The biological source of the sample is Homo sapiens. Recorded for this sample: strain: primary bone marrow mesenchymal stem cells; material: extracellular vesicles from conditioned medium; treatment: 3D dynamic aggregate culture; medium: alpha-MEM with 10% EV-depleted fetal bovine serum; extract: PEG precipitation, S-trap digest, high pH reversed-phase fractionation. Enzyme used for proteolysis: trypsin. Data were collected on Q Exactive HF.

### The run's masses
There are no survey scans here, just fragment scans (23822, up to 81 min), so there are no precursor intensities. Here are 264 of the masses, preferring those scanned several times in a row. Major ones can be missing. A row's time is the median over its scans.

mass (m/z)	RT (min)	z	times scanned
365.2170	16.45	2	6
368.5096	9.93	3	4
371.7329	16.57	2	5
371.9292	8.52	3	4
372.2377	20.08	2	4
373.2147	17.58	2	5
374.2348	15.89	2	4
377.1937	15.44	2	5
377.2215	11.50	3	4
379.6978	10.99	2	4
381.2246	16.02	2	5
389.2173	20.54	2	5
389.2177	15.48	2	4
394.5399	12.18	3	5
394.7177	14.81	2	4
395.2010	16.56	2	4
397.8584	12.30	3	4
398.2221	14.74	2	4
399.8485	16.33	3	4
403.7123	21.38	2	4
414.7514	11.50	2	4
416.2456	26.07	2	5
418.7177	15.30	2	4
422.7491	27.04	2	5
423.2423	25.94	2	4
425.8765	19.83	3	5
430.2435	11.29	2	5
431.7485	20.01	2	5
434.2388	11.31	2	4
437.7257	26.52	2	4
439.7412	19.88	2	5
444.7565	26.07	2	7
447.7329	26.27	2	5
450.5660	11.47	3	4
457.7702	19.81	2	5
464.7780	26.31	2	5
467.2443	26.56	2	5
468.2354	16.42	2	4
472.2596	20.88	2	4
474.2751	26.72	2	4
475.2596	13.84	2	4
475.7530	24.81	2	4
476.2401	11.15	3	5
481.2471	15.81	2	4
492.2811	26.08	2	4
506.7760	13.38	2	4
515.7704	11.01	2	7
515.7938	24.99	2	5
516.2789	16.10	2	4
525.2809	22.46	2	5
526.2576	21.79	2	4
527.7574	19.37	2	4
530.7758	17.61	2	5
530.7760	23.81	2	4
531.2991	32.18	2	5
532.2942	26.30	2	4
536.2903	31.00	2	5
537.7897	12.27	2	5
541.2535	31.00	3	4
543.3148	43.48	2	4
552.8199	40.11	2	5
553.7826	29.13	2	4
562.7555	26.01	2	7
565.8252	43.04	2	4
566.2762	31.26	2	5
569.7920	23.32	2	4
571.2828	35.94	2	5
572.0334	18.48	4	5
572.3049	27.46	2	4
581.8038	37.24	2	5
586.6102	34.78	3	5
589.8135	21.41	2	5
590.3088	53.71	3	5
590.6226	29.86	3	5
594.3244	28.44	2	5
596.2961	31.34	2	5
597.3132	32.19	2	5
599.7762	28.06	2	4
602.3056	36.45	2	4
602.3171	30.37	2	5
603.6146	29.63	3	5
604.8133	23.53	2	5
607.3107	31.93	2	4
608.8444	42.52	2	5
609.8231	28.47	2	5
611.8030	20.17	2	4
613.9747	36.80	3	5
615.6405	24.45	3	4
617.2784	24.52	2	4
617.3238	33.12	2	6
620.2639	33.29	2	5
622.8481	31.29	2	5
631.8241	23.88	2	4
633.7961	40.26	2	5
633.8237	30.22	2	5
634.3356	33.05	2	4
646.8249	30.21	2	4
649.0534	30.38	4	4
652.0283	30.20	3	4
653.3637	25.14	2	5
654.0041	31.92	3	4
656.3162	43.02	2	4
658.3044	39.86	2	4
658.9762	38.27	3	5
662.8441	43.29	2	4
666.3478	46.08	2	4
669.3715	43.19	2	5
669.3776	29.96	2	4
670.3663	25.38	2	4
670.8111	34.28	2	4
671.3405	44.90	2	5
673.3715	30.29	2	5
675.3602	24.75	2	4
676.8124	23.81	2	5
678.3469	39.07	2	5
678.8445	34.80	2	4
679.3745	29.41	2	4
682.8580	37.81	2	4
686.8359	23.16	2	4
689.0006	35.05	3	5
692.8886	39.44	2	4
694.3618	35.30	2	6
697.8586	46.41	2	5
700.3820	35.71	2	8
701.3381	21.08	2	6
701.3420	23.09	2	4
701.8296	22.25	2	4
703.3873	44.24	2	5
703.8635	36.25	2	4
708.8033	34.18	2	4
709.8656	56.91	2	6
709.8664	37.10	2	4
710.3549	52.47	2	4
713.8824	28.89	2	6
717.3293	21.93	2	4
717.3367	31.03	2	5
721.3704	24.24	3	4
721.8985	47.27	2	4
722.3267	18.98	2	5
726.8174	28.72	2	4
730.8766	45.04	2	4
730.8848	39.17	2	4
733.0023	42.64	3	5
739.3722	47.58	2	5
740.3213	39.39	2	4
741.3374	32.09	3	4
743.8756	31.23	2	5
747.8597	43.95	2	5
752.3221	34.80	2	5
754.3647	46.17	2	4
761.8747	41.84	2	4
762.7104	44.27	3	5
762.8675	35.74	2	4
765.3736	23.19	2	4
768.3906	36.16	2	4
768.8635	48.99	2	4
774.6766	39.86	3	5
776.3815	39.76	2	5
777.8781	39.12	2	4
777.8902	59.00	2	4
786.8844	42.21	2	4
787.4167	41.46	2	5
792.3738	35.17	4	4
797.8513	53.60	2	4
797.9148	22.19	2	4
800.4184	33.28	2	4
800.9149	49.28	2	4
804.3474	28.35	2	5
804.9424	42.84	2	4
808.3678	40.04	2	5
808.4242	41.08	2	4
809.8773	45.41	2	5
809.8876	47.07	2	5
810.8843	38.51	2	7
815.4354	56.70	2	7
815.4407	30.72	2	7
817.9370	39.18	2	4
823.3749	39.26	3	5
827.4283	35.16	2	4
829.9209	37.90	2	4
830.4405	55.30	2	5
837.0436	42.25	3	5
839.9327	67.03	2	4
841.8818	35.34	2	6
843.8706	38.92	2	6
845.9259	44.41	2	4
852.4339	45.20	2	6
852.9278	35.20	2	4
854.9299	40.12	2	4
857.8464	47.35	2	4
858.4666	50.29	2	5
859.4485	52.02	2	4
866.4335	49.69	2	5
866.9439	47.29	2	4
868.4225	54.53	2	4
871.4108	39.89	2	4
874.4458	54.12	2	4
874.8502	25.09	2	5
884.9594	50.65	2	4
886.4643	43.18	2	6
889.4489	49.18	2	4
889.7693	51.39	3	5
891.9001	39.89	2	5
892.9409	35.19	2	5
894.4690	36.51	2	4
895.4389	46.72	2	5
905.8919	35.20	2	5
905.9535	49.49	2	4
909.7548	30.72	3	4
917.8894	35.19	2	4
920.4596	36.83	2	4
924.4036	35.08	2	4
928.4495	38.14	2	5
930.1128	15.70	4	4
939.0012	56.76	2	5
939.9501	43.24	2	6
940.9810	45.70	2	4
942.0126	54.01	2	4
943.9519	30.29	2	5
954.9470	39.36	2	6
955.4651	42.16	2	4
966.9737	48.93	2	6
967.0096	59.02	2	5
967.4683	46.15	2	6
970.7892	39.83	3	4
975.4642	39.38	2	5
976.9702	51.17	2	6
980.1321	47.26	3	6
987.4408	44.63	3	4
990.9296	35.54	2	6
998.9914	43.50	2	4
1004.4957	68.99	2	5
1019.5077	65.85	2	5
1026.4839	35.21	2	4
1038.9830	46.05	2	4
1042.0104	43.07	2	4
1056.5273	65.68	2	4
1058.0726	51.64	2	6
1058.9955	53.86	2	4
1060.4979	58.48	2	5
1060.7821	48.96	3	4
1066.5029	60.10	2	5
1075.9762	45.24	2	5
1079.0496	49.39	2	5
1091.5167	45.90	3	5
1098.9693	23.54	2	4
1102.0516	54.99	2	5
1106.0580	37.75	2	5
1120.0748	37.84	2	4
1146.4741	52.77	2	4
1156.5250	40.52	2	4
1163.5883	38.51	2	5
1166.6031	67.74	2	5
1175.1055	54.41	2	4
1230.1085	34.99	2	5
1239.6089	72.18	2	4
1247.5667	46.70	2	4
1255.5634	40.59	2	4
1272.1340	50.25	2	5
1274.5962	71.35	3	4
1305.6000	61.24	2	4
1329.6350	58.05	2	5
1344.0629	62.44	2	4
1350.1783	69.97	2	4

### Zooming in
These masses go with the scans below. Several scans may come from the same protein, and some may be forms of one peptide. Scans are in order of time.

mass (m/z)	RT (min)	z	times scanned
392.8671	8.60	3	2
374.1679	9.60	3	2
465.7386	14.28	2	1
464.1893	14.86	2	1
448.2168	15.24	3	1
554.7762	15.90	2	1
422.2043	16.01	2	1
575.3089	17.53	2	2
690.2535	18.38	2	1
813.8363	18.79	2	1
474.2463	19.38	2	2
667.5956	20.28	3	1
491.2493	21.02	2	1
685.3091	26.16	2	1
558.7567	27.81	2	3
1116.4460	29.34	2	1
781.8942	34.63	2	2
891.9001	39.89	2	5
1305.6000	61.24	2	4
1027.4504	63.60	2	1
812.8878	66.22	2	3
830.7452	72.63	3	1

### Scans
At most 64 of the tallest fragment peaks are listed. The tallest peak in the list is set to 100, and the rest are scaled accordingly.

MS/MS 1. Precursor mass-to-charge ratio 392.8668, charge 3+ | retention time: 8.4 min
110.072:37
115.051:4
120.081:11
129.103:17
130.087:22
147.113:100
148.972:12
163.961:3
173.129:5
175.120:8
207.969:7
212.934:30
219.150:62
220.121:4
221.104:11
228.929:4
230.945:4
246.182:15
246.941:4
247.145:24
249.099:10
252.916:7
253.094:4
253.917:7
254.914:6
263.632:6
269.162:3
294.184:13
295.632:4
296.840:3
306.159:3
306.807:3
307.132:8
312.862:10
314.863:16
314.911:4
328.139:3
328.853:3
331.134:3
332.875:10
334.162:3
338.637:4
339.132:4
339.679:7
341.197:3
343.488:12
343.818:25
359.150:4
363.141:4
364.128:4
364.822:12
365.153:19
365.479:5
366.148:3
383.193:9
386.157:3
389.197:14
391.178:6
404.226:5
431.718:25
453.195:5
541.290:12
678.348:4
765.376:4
Candidates, best first:
1. GGSLPSHHQTR 0.99
Source protein: Basement membrane-specific heparan sulfate proteoglycan core protein (HSPG2, P98160)
Ion assignments: 175.120 y1 | 404.226 y3 | 541.290 y4 | 678.348 y5 | 339.679 y5^2 | 765.376 y6 | 383.193 y6^2 | 431.718 y7^2 | 115.051 b2 | 110.072 imm H

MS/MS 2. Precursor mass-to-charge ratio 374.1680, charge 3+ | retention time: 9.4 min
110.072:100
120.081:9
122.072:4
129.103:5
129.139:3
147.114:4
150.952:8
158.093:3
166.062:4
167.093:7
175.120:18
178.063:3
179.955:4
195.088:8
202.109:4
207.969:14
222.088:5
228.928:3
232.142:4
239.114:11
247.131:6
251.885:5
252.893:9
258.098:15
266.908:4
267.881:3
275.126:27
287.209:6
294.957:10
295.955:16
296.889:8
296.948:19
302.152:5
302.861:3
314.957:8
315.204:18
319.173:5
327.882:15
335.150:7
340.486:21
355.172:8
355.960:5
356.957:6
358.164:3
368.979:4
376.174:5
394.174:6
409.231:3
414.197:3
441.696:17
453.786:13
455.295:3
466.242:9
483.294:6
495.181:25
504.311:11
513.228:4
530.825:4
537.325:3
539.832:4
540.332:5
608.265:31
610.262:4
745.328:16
Candidates, best first:
1. THHHLC[Carbamidomethyl]C[Carbamidomethyl]R 0.99
Source protein: Extracellular matrix protein 1 (ECM1, Q16610)
Ion assignments: 175.120 y1 | 335.150 y2 | 495.181 y3 | 608.265 y4 | 745.328 y5 | 441.696 y6^2 | 340.486 y7^3 | 239.114 b2 | 376.174 b3 | 513.228 b4 | 158.093 y1-NH3 | 358.164 b3-H2O | 110.072 imm H

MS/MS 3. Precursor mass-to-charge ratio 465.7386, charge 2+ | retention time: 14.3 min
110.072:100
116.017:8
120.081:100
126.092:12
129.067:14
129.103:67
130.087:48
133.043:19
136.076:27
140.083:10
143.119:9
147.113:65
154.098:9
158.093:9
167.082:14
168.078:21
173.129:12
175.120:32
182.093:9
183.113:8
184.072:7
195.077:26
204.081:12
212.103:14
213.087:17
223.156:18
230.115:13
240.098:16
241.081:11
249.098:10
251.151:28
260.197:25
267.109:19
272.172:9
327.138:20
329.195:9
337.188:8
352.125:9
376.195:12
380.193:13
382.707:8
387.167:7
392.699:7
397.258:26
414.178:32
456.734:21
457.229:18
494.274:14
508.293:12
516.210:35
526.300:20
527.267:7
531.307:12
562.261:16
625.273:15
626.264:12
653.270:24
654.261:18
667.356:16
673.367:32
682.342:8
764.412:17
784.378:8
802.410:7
Candidates, best first:
1. QEFEHLK 0.99
Source protein: Laminin subunit alpha-4 (LAMA4, Q16363)
Ion assignments: 147.113 y1 | 260.197 y2 | 397.258 y3 | 526.300 y4 | 673.367 y5 | 337.188 y5^2 | 802.410 y6 | 129.103 y1-H2O | 130.087 y1-NH3 | 508.293 y4-H2O | 392.699 y6-H2O^2 | 240.098 b2-H2O | 241.081 b2-NH3 | 387.167 b3-H2O | 516.210 b4-H2O | 653.270 b5-H2O | 654.261 b5-NH3 | 327.138 b5-H2O^2 | 230.115 a2 | 456.734 p-H2O^2 | 457.229 p-NH3^2 | 223.156 internal-HL-CO | 249.098 internal-EH-H2O | 251.151 internal-HL | 267.109 internal-EH | 380.193 internal-EHL | 414.178 internal-FEH | 527.267 internal-FEHL | 110.072 imm H | 120.081 imm F

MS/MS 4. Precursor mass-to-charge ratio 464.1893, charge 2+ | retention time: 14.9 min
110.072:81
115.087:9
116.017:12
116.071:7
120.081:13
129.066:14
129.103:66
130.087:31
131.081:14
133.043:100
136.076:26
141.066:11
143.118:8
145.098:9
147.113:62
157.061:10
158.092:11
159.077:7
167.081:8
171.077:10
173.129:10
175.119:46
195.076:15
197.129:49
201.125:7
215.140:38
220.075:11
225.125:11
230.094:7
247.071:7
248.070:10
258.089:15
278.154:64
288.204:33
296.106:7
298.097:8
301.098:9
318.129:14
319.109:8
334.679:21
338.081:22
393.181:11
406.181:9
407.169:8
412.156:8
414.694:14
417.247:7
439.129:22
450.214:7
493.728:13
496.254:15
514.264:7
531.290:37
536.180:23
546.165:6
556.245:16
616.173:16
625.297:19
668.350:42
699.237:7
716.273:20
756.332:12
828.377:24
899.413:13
Candidates, best first:
1. NPC[Carbamidomethyl]YDMK 0.99
Source protein: Integrin beta-3 (ITGB3, P05106)
Ion assignments: 147.113 y1 | 278.154 y2 | 393.181 y3 | 556.245 y4 | 716.273 y5 | 407.169 y6^2 | 129.103 y1-H2O | 130.087 y1-NH3 | 195.076 b2-NH3 | 439.129 internal-C[Carbamidomethyl]YD | 536.180 internal-PC[Carbamidomethyl]YD | 133.043 imm C(cam) | 136.076 imm Y

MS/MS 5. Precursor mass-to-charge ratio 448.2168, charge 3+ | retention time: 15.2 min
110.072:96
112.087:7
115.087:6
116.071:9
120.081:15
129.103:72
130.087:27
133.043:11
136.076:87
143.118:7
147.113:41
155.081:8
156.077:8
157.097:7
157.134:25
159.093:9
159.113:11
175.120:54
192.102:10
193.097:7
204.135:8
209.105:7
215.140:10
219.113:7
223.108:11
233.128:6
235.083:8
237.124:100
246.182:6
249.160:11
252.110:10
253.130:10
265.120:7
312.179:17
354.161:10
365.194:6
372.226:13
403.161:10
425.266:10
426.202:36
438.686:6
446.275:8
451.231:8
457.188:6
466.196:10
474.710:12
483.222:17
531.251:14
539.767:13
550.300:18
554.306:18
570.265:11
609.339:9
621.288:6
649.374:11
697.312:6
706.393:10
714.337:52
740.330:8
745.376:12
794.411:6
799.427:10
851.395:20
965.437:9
Candidates, best first:
1. TYLNHC[Carbamidomethyl]ELHR 0.99
Source protein: Follistatin-related protein 1 (FSTL1, Q12841)
Ion assignments: 175.120 y1 | 312.179 y2 | 425.266 y3 | 554.306 y4 | 714.337 y5 | 851.395 y6 | 426.202 y6^2 | 965.437 y7 | 483.222 y7^2 | 539.767 y8^2 | 265.120 b2 | 697.312 y5-NH3 | 474.710 y7-NH3^2 | 531.251 y8-NH3^2 | 237.124 a2 | 252.110 internal-NH | 365.194 internal-LNH | 110.072 imm H | 112.087 imm R-NH3 | 133.043 imm C(cam) | 136.076 imm Y

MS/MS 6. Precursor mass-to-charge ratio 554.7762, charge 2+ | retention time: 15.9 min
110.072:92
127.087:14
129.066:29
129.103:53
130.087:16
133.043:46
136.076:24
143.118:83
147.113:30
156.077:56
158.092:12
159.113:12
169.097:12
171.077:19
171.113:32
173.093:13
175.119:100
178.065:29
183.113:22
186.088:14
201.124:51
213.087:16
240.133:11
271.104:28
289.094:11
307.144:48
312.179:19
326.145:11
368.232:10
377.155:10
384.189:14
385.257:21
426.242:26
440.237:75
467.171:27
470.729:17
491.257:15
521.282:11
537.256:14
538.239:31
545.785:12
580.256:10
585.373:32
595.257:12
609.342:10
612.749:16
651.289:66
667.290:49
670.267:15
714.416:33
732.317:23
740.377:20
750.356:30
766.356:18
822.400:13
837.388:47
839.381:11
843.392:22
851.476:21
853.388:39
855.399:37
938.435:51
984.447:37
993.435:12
Candidates, best first:
1. GITSVC[Carbamidomethyl]QSTR 0.99
Source protein: Basement membrane-specific heparan sulfate proteoglycan core protein (HSPG2, P98160)
Ion assignments: 175.119 y1 | 491.257 y4 | 651.289 y5 | 326.145 y5^2 | 750.356 y6 | 837.388 y7 | 938.435 y8 | 171.113 b2 | 158.092 y1-NH3 | 143.118 a2 | 133.043 imm C(cam)

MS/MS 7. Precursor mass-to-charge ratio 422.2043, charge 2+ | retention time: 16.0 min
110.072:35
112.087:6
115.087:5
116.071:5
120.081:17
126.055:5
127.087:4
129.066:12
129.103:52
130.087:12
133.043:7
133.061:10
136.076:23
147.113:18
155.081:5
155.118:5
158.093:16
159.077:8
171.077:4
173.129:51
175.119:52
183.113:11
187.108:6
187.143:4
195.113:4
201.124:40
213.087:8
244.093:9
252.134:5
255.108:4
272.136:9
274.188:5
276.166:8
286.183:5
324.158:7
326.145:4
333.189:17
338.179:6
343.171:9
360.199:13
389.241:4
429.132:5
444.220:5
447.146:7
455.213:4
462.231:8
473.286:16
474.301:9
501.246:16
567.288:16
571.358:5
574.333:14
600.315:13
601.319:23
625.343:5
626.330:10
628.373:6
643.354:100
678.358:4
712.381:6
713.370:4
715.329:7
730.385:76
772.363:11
Candidates, best first:
1. AGDVYYR 0.99
Source protein: Sushi, nidogen and EGF-like domain-containing protein 1 (SNED1, Q8TER0)
Ion assignments: 175.119 y1 | 338.179 y2 | 501.246 y3 | 600.315 y4 | 772.363 y6 | 129.066 b2 | 244.093 b3 | 158.093 y1-NH3 | 112.087 imm R-NH3 | 136.076 imm Y

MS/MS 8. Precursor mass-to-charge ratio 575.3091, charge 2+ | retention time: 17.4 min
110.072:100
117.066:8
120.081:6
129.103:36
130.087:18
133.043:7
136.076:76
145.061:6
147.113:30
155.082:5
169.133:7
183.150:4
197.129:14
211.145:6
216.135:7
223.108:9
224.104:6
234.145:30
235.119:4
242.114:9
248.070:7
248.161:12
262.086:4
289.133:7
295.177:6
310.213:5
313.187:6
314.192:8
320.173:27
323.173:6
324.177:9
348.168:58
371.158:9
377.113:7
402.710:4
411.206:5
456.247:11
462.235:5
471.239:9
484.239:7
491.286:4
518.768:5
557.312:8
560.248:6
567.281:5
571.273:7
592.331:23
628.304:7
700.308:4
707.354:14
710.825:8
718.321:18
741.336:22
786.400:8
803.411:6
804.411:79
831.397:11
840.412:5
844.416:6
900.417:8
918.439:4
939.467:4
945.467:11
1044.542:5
Candidates, best first:
1. LPVVPHAEC[Carbamidomethyl]K 0.99
Source protein: Isoform 2 of Mannan-binding lectin serine protease 1 (MASP1, P48740-2)
Ion assignments: 147.113 y1 | 741.336 y6 | 840.412 y7 | 939.467 y8 | 518.768 y9^2 | 211.145 b2 | 310.213 b3 | 129.103 y1-H2O | 130.087 y1-NH3 | 289.133 y2-H2O | 183.150 a2 | 110.072 imm H | 133.043 imm C(cam)

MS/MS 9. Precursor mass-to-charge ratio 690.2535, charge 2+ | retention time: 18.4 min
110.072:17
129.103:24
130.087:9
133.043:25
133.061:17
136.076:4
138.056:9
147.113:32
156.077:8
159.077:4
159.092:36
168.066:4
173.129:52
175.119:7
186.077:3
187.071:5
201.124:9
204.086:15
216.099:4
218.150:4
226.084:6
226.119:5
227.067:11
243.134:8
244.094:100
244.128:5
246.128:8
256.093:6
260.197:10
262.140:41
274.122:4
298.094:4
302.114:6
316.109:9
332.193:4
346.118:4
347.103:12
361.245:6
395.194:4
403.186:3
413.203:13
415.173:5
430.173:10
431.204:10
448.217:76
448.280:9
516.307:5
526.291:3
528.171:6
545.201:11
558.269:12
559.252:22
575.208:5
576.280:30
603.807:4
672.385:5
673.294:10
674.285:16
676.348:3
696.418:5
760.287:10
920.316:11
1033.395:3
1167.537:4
Candidates, best first:
1. GEC[Carbamidomethyl]LC[Carbamidomethyl]GQC[Carbamidomethyl]VC[Carbamidomethyl]H 0.90
Source protein: Integrin beta-3 (ITGB3, P05106)
Ion assignments: 156.077 y1 | 316.109 y2 | 415.173 y3 | 575.208 y4 | 760.287 y6 | 920.316 y7 | 1033.395 y8 | 187.071 b2 | 347.103 b3 | 159.077 a2 | 110.072 imm H | 133.043 imm C(cam)

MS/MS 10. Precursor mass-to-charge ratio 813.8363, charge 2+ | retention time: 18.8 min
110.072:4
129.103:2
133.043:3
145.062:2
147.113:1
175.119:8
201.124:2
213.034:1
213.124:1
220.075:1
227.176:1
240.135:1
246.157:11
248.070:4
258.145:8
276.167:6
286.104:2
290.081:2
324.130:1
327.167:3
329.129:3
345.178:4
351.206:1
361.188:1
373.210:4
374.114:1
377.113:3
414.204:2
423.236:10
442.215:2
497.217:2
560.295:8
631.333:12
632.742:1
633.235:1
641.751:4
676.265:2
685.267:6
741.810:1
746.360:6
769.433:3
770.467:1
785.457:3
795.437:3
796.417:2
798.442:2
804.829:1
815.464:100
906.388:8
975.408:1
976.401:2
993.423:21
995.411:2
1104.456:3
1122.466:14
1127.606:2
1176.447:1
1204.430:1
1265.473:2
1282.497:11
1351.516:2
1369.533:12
Candidates, best first:
1. SGLSC[Carbamidomethyl]ESC[Carbamidomethyl]DAHFTR 0.99
Source protein: Basement membrane-specific heparan sulfate proteoglycan core protein (HSPG2, P98160)
Ion assignments: 175.119 y1 | 276.167 y2 | 423.236 y3 | 560.295 y4 | 631.333 y5 | 746.360 y6 | 906.388 y7 | 993.423 y8 | 497.217 y8^2 | 1122.466 y9 | 1282.497 y10 | 641.751 y10^2 | 1369.533 y11 | 685.267 y11^2 | 741.810 y12^2 | 145.062 b2 | 258.145 b3 | 345.178 b4 | 1204.430 b11 | 1351.516 b12 | 975.408 y8-H2O | 976.401 y8-NH3 | 1104.456 y9-H2O | 1265.473 y10-NH3 | 632.742 y10-H2O^2 | 633.235 y10-NH3^2 | 240.135 b3-H2O | 327.167 b4-H2O | 1176.447 a11 | 804.829 p-H2O^2 | 201.124 internal-LS | 220.075 internal-SC[Carbamidomethyl]-CO | 248.070 internal-SC[Carbamidomethyl] | 290.081 internal-C[Carbamidomethyl]E | 324.130 internal-DAH | 377.113 internal-SC[Carbamidomethyl]E | 110.072 imm H | 133.043 imm C(cam)

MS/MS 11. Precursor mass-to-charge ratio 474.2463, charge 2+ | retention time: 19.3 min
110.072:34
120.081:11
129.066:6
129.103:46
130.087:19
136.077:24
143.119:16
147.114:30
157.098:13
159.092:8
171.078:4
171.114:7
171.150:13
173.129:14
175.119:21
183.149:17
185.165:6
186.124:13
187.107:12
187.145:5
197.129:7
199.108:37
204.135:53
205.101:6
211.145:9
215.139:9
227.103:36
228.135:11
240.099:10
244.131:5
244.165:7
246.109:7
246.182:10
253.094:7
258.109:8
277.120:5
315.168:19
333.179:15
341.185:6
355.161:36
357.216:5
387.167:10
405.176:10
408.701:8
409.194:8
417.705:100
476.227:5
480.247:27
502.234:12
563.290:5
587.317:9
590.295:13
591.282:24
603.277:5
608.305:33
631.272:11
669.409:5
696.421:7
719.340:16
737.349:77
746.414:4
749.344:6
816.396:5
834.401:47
Candidates, best first:
1. LPEQFEGK 0.99
Source protein: Laminin subunit alpha-2 (LAMA2, P24043)
Ion assignments: 147.114 y1 | 204.135 y2 | 333.179 y3 | 480.247 y4 | 608.305 y5 | 737.349 y6 | 834.401 y7 | 417.705 y7^2 | 211.145 b2 | 129.103 y1-H2O | 130.087 y1-NH3 | 186.124 y2-H2O | 187.107 y2-NH3 | 315.168 y3-H2O | 590.295 y5-H2O | 591.282 y5-NH3 | 719.340 y6-H2O | 816.396 y7-H2O | 408.701 y7-H2O^2 | 409.194 y7-NH3^2 | 183.149 a2 | 199.108 internal-PE-CO | 227.103 internal-PE | 240.099 internal-EQ-H2O | 258.109 internal-EQ | 277.120 internal-FE | 355.161 internal-PEQ | 387.167 internal-EQF-H2O | 405.176 internal-EQF | 502.234 internal-PEQF | 631.272 internal-PEQFE | 120.081 imm F

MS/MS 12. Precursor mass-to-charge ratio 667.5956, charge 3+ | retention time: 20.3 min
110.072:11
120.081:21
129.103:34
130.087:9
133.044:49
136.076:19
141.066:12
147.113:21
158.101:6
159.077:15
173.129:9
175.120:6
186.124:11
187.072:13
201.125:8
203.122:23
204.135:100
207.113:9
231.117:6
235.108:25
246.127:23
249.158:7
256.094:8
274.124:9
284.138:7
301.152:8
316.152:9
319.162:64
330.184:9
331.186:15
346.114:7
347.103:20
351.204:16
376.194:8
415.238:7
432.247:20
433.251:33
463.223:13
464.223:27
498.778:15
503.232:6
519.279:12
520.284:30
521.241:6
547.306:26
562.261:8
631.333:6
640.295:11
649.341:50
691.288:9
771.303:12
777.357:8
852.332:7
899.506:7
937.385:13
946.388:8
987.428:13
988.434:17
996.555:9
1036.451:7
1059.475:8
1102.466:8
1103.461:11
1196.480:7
Against scan 9, this peptide measures about 621.27 Da heavier. Recurring here: scan 9's b2 and b3. Moved by the same mass: that scan's y1 to 777.357 (y7 here), y2 to 937.385 (y8 here), y3 to 1036.451 (y9 here), y4 to 1196.480 (y10 here).
Candidates, best first:
1. GEC[Carbamidomethyl]LC[Carbamidomethyl]GQC[Carbamidomethyl]VC[Carbamidomethyl]HSSDFGK 0.99
Source protein: Integrin beta-3 (ITGB3, P05106)
Ion assignments: 147.113 y1 | 204.135 y2 | 351.204 y3 | 640.295 y6 | 777.357 y7 | 937.385 y8 | 1036.451 y9 | 1196.480 y10 | 691.288 y12^2 | 771.303 y13^2 | 187.072 b2 | 347.103 b3 | 129.103 y1-H2O | 130.087 y1-NH3 | 186.124 y2-H2O | 159.077 a2 | 110.072 imm H | 120.081 imm F | 133.044 imm C(cam)

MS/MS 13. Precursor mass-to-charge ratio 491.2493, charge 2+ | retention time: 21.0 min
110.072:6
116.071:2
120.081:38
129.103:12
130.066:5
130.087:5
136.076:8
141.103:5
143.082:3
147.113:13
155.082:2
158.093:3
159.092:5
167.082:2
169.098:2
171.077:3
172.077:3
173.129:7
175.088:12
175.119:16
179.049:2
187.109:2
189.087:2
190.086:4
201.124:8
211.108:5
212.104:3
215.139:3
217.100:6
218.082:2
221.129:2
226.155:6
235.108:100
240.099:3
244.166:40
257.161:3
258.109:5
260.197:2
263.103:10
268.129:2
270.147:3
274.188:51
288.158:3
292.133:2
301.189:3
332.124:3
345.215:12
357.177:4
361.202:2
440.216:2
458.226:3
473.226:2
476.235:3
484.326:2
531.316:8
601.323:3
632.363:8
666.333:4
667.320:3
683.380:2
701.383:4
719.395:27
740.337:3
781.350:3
Candidates, best first:
1. DFSTSVTPK 0.99
Source protein: Laminin subunit alpha-4 (LAMA4, Q16363)
Ion assignments: 147.113 y1 | 244.166 y2 | 345.215 y3 | 531.316 y5 | 632.363 y6 | 719.395 y7 | 263.103 b2 | 129.103 y1-H2O | 130.087 y1-NH3 | 226.155 y2-H2O | 701.383 y7-H2O | 332.124 b3-H2O | 235.108 a2 | 169.098 internal-SV-H2O | 171.077 internal-ST-H2O | 173.129 internal-VT-CO | 187.109 internal-SV | 189.087 internal-ST | 201.124 internal-VT | 270.147 internal-TSV-H2O | 288.158 internal-TSV | 120.081 imm F

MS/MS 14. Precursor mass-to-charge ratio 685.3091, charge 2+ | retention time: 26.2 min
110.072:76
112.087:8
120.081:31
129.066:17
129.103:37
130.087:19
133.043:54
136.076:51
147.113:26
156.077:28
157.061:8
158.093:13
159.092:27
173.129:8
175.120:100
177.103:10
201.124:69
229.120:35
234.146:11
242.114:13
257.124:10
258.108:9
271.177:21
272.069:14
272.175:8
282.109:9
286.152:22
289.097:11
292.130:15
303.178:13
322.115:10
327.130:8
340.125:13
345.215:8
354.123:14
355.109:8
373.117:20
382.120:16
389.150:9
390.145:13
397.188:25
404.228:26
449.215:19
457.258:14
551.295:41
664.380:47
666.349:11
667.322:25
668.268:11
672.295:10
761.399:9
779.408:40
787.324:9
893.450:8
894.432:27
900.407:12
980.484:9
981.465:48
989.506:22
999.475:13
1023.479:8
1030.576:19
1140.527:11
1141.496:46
Candidates, best first:
1. VEC[Carbamidomethyl]SDN[Deamidated]LFTQR 0.99
Source protein: Isoform 2 of Mannan-binding lectin serine protease 1 (MASP1, P48740-2) (or a close relative)
Ion assignments: 175.120 y1 | 303.178 y2 | 404.228 y3 | 551.295 y4 | 664.380 y5 | 779.408 y6 | 894.432 y7 | 981.465 y8 | 1141.496 y9 | 229.120 b2 | 389.150 b3 | 158.093 y1-NH3 | 286.152 y2-NH3 | 761.399 y6-H2O | 201.124 a2 | 112.087 imm R-NH3 | 120.081 imm F | 133.043 imm C(cam)

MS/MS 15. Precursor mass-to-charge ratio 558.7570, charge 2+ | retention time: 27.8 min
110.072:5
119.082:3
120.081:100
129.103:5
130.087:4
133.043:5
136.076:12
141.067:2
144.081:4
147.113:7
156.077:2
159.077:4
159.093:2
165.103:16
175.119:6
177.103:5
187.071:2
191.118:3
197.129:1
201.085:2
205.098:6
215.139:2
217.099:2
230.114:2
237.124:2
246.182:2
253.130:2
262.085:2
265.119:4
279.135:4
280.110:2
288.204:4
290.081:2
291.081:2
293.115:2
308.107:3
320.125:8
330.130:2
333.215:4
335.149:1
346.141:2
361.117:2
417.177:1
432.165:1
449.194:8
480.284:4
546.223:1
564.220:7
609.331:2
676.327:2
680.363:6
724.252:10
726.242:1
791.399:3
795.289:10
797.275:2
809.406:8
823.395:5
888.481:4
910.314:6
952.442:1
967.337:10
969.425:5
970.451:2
Candidates, best first:
1. FC[Carbamidomethyl]EAEFSVK 0.99
Source protein: Extracellular matrix protein 1 (ECM1, Q16610)
Ion assignments: 147.113 y1 | 246.182 y2 | 333.215 y3 | 480.284 y4 | 609.331 y5 | 680.363 y6 | 809.406 y7 | 308.107 b2 | 129.103 y1-H2O | 130.087 y1-NH3 | 791.399 y7-H2O | 280.110 a2 | 262.085 internal-C[Carbamidomethyl]E-CO | 290.081 internal-C[Carbamidomethyl]E | 330.130 internal-EAE | 361.117 internal-C[Carbamidomethyl]EA | 120.081 imm F | 133.043 imm C(cam)

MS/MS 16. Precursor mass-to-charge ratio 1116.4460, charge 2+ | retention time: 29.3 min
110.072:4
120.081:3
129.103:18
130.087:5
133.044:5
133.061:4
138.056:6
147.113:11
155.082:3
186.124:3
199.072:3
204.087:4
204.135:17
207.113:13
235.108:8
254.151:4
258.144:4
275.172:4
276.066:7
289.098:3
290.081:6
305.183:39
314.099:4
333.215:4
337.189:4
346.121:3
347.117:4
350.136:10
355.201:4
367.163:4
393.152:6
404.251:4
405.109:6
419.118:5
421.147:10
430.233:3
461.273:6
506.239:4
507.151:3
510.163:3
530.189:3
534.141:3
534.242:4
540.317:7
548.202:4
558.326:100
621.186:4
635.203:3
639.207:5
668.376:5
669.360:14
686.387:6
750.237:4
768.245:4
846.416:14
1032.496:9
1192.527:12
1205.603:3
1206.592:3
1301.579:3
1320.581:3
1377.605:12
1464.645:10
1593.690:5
Candidates, best first:
1. SFDC[Carbamidomethyl]EESGQC[Carbamidomethyl]WC[Carbamidomethyl]QPGVTGK 0.99
Source protein: Laminin subunit alpha-2 (LAMA2, P24043)
Ion assignments: 147.113 y1 | 204.135 y2 | 305.183 y3 | 404.251 y4 | 461.273 y5 | 558.326 y6 | 686.387 y7 | 846.416 y8 | 1032.496 y9 | 1192.527 y10 | 1320.581 y11 | 1377.605 y12 | 1464.645 y13 | 1593.690 y14 | 235.108 b2 | 350.136 b3 | 510.163 b4 | 639.207 b5 | 768.245 b6 | 129.103 y1-H2O | 130.087 y1-NH3 | 186.124 y2-H2O | 540.317 y6-H2O | 668.376 y7-H2O | 669.360 y7-NH3 | 750.237 b6-H2O | 207.113 a2 | 155.082 internal-PG | 254.151 internal-PGV | 258.144 internal-GVT | 276.066 internal-DC[Carbamidomethyl] | 289.098 internal-QC[Carbamidomethyl] | 290.081 internal-C[Carbamidomethyl]E | 346.121 internal-GQC[Carbamidomethyl] | 347.117 internal-C[Carbamidomethyl]W | 355.201 internal-PGVT | 405.109 internal-DC[Carbamidomethyl]E | 507.151 internal-C[Carbamidomethyl]WC[Carbamidomethyl] | 120.081 imm F | 133.044 imm C(cam)

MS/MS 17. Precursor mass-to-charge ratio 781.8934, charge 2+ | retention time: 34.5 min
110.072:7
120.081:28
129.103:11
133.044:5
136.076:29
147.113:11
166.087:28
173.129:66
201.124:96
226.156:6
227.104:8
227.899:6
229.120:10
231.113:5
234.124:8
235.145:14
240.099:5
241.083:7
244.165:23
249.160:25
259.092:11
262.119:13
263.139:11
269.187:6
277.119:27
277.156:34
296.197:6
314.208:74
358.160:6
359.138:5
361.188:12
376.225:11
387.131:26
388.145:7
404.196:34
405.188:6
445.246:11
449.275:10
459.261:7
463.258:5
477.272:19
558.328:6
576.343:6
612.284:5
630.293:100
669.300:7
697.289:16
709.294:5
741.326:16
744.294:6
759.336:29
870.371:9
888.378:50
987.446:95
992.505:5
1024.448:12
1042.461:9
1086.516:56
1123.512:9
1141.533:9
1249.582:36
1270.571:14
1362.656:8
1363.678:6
Candidates, best first:
1. SILYVVEEPEC[Carbamidomethyl]PK 0.99
Source protein: Integrin beta-3 (ITGB3, P05106)
Ion assignments: 147.113 y1 | 244.165 y2 | 404.196 y3 | 630.293 y5 | 759.336 y6 | 888.378 y7 | 987.446 y8 | 1086.516 y9 | 1249.582 y10 | 1362.656 y11 | 201.124 b2 | 314.208 b3 | 477.272 b4 | 576.343 b5 | 129.103 y1-H2O | 226.156 y2-H2O | 612.284 y5-H2O | 741.326 y6-H2O | 870.371 y7-H2O | 296.197 b3-H2O | 459.261 b4-H2O | 558.328 b5-H2O | 173.129 a2 | 449.275 a4 | 227.104 internal-EP | 229.120 internal-VE | 235.145 internal-YV-CO | 241.083 internal-EE-H2O | 249.160 internal-LY-CO | 259.092 internal-EE | 263.139 internal-YV | 277.156 internal-LY | 358.160 internal-VEE | 376.225 internal-LYV | 387.131 internal-PEC[Carbamidomethyl] | 133.044 imm C(cam) | 136.076 imm Y

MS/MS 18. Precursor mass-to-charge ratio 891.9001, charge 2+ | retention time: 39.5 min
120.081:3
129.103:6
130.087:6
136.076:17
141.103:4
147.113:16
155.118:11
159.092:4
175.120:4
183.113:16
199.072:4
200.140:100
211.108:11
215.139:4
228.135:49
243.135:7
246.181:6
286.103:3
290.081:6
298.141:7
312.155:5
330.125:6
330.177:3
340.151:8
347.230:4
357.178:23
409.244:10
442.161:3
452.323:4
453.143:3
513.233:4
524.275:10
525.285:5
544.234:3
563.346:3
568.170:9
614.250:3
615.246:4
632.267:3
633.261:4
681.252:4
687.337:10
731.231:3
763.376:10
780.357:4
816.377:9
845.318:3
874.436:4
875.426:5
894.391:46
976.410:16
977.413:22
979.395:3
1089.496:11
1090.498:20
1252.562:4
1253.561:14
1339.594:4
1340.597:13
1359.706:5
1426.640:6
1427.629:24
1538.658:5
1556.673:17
Candidates, best first:
1. NLESSYLC[Carbamidomethyl]EYDYVK 0.99
Source protein: Isoform 2 of Mannan-binding lectin serine protease 1 (MASP1, P48740-2) (or a close relative)
Ion assignments: 147.113 y1 | 246.181 y2 | 409.244 y3 | 524.275 y4 | 687.337 y5 | 816.377 y6 | 976.410 y7 | 1089.496 y8 | 1252.562 y9 | 1339.594 y10 | 228.135 b2 | 357.178 b3 | 129.103 y1-H2O | 130.087 y1-NH3 | 211.108 b2-NH3 | 340.151 b3-NH3 | 513.233 b5-H2O | 200.140 a2 | 215.139 internal-LE-CO | 243.135 internal-LE | 290.081 internal-C[Carbamidomethyl]E | 442.161 internal-YDY | 453.143 internal-C[Carbamidomethyl]EY | 568.170 internal-C[Carbamidomethyl]EYD | 136.076 imm Y

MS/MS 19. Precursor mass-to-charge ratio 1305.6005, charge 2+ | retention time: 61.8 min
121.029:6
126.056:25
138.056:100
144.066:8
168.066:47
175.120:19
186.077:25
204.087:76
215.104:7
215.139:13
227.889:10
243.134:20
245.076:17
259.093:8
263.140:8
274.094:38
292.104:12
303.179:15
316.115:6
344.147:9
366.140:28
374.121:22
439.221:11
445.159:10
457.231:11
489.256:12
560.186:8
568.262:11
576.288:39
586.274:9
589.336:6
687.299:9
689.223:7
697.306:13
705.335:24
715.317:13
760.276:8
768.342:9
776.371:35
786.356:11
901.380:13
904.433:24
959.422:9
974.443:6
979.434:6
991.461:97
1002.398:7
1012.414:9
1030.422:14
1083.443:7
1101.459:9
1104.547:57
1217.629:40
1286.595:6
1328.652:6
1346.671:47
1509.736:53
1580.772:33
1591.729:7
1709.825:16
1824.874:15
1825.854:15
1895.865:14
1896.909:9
Candidates, best first:
1. ELVDEEADEAYELLSQAESWQR 0.99
Source protein: Laminin subunit alpha-4 (LAMA4, Q16363)
Ion assignments: 175.120 y1 | 303.179 y2 | 489.256 y3 | 576.288 y4 | 705.335 y5 | 776.371 y6 | 904.433 y7 | 991.461 y8 | 1104.547 y9 | 1217.629 y10 | 1346.671 y11 | 1509.736 y12 | 1580.772 y13 | 1709.825 y14 | 1895.865 y16 | 243.134 b2 | 457.231 b4 | 586.274 b5 | 715.317 b6 | 786.356 b7 | 901.380 b8 | 1030.422 b9 | 1101.459 b10 | 974.443 y8-NH3 | 1328.652 y11-H2O | 439.221 b4-H2O | 568.262 b5-H2O | 697.306 b6-H2O | 768.342 b7-H2O | 1012.414 b9-H2O | 1083.443 b10-H2O | 215.139 a2 | 215.104 internal-VD | 245.076 internal-DE | 259.093 internal-EE | 316.115 internal-EAD | 344.147 internal-VDE | 374.121 internal-DEE | 445.159 internal-DEEA

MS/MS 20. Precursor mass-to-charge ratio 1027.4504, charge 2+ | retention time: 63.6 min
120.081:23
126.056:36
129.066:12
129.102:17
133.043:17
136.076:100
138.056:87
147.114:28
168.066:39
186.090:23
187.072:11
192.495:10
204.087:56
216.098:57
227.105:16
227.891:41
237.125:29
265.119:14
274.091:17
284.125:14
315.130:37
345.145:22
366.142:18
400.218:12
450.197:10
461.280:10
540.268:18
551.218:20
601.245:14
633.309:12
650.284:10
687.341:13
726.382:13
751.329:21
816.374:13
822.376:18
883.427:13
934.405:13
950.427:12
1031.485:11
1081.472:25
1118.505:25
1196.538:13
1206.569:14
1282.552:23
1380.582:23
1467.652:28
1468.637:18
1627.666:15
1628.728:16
Candidates, best first:
1. DAPEGGFDAIMQATVC[Carbamidomethyl]DEK 0.99
Source protein: Integrin beta-3 (ITGB3, P05106)
Ion assignments: 147.114 y1 | 551.218 y4 | 650.284 y5 | 751.329 y6 | 822.376 y7 | 950.427 y8 | 1081.472 y9 | 633.309 y11^2 | 934.405 y17^2 | 187.072 b2 | 284.125 b3 | 129.102 y1-H2O | 120.081 imm F | 133.043 imm C(cam)

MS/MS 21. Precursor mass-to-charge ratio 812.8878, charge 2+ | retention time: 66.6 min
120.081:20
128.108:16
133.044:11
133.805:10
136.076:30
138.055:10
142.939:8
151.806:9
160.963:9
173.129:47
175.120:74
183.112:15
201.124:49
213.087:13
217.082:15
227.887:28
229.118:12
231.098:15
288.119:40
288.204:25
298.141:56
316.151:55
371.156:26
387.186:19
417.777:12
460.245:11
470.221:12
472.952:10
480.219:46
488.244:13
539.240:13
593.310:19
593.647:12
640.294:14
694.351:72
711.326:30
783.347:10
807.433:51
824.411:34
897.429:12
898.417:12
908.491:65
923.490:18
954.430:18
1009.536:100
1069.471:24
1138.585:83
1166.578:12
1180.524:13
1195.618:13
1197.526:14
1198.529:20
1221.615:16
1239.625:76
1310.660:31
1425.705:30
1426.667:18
Candidates, best first:
1. VETEDQVLATFC[Carbamidomethyl]GR 0.99
Source protein: Isoform 2 of Mannan-binding lectin serine protease 1 (MASP1, P48740-2) (or a close relative)
Ion assignments: 175.120 y1 | 539.240 y4 | 640.294 y5 | 711.326 y6 | 824.411 y7 | 923.490 y8 | 1166.578 y10 | 229.118 b2 | 783.347 b7-H2O | 897.429 b8-NH3 | 201.124 a2 | 120.081 imm F | 133.044 imm C(cam)

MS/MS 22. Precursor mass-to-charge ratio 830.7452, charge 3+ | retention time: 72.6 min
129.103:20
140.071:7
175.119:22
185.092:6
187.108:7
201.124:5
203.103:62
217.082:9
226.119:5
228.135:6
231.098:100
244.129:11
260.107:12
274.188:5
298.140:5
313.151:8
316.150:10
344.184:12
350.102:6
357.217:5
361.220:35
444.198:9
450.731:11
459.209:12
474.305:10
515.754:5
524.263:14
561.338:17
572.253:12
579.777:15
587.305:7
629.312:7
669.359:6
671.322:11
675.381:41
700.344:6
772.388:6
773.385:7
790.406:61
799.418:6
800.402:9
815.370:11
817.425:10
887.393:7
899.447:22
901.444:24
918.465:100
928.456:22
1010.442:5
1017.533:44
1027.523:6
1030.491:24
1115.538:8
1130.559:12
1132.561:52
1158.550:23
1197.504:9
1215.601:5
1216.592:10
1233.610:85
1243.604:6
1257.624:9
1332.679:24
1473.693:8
Candidates, best first: unassigned

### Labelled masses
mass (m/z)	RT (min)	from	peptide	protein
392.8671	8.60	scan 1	GGSLPSHHQTR	HSPG2
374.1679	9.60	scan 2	THHHLC[Carbamidomethyl]C[Carbamidomethyl]R	ECM1
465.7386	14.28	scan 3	QEFEHLK	LAMA4
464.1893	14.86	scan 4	NPC[Carbamidomethyl]YDMK	ITGB3
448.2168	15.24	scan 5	TYLNHC[Carbamidomethyl]ELHR	FSTL1
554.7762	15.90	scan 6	GITSVC[Carbamidomethyl]QSTR	HSPG2
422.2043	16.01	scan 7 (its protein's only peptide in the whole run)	AGDVYYR	SNED1 (rests on one peptide)
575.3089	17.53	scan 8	LPVVPHAEC[Carbamidomethyl]K	MASP1
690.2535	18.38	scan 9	GEC[Carbamidomethyl]LC[Carbamidomethyl]GQC[Carbamidomethyl]VC[Carbamidomethyl]H	ITGB3
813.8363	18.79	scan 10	SGLSC[Carbamidomethyl]ESC[Carbamidomethyl]DAHFTR	HSPG2
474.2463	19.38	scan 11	LPEQFEGK	LAMA2
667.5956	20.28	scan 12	GEC[Carbamidomethyl]LC[Carbamidomethyl]GQC[Carbamidomethyl]VC[Carbamidomethyl]HSSDFGK	ITGB3
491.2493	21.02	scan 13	DFSTSVTPK	LAMA4
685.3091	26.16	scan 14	VEC[Carbamidomethyl]SDN[Deamidated]LFTQR	MASP1 (or a close relative)
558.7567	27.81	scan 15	FC[Carbamidomethyl]EAEFSVK	ECM1
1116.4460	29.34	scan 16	SFDC[Carbamidomethyl]EESGQC[Carbamidomethyl]WC[Carbamidomethyl]QPGVTGK	LAMA2
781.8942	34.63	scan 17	SILYVVEEPEC[Carbamidomethyl]PK	ITGB3
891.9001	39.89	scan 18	NLESSYLC[Carbamidomethyl]EYDYVK	MASP1 (or a close relative)
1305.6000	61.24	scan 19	ELVDEEADEAYELLSQAESWQR	LAMA4
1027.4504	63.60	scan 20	DAPEGGFDAIMQATVC[Carbamidomethyl]DEK	ITGB3
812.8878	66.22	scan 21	VETEDQVLATFC[Carbamidomethyl]GR	MASP1 (or a close relative)
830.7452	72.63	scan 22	unknown	-

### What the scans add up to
- Scans 1, 6 and 10: 3 peptides of Basement membrane-specific heparan sulfate proteoglycan core protein (HSPG2, P98160). These scans cover residues 525-534, 738-751 and 2764-2774 of its 4391 residues.
- Scans 2 and 15: 2 peptides of Extracellular matrix protein 1 (ECM1, Q16610). These scans cover residues 244-252 and 378-385 of its 540 residues.
- Scans 3, 13 and 19: 3 peptides of Laminin subunit alpha-4 (LAMA4, Q16363). These scans cover residues 441-462, 1480-1486 and 1715-1723 of its 1823 residues.
- Scans 4, 9, 12, 17 and 20: 5 peptides of Integrin beta-3 (ITGB3, P05106). These scans cover residues 201-207, 243-261, 525-541 and 703-715 of its 788 residues.
- Scans 8, 14, 18 and 21: 4 peptides of Isoform 2 of Mannan-binding lectin serine protease 1 (MASP1, P48740-2). These scans cover residues 66-93, 183-193 and 622-631 of its 728 residues. 3 of the peptides could also come from a close relative.
- Scans 11 and 16: 2 peptides of Laminin subunit alpha-2 (LAMA2, P24043). These scans cover residues 976-994 and 1237-1244 of its 3122 residues.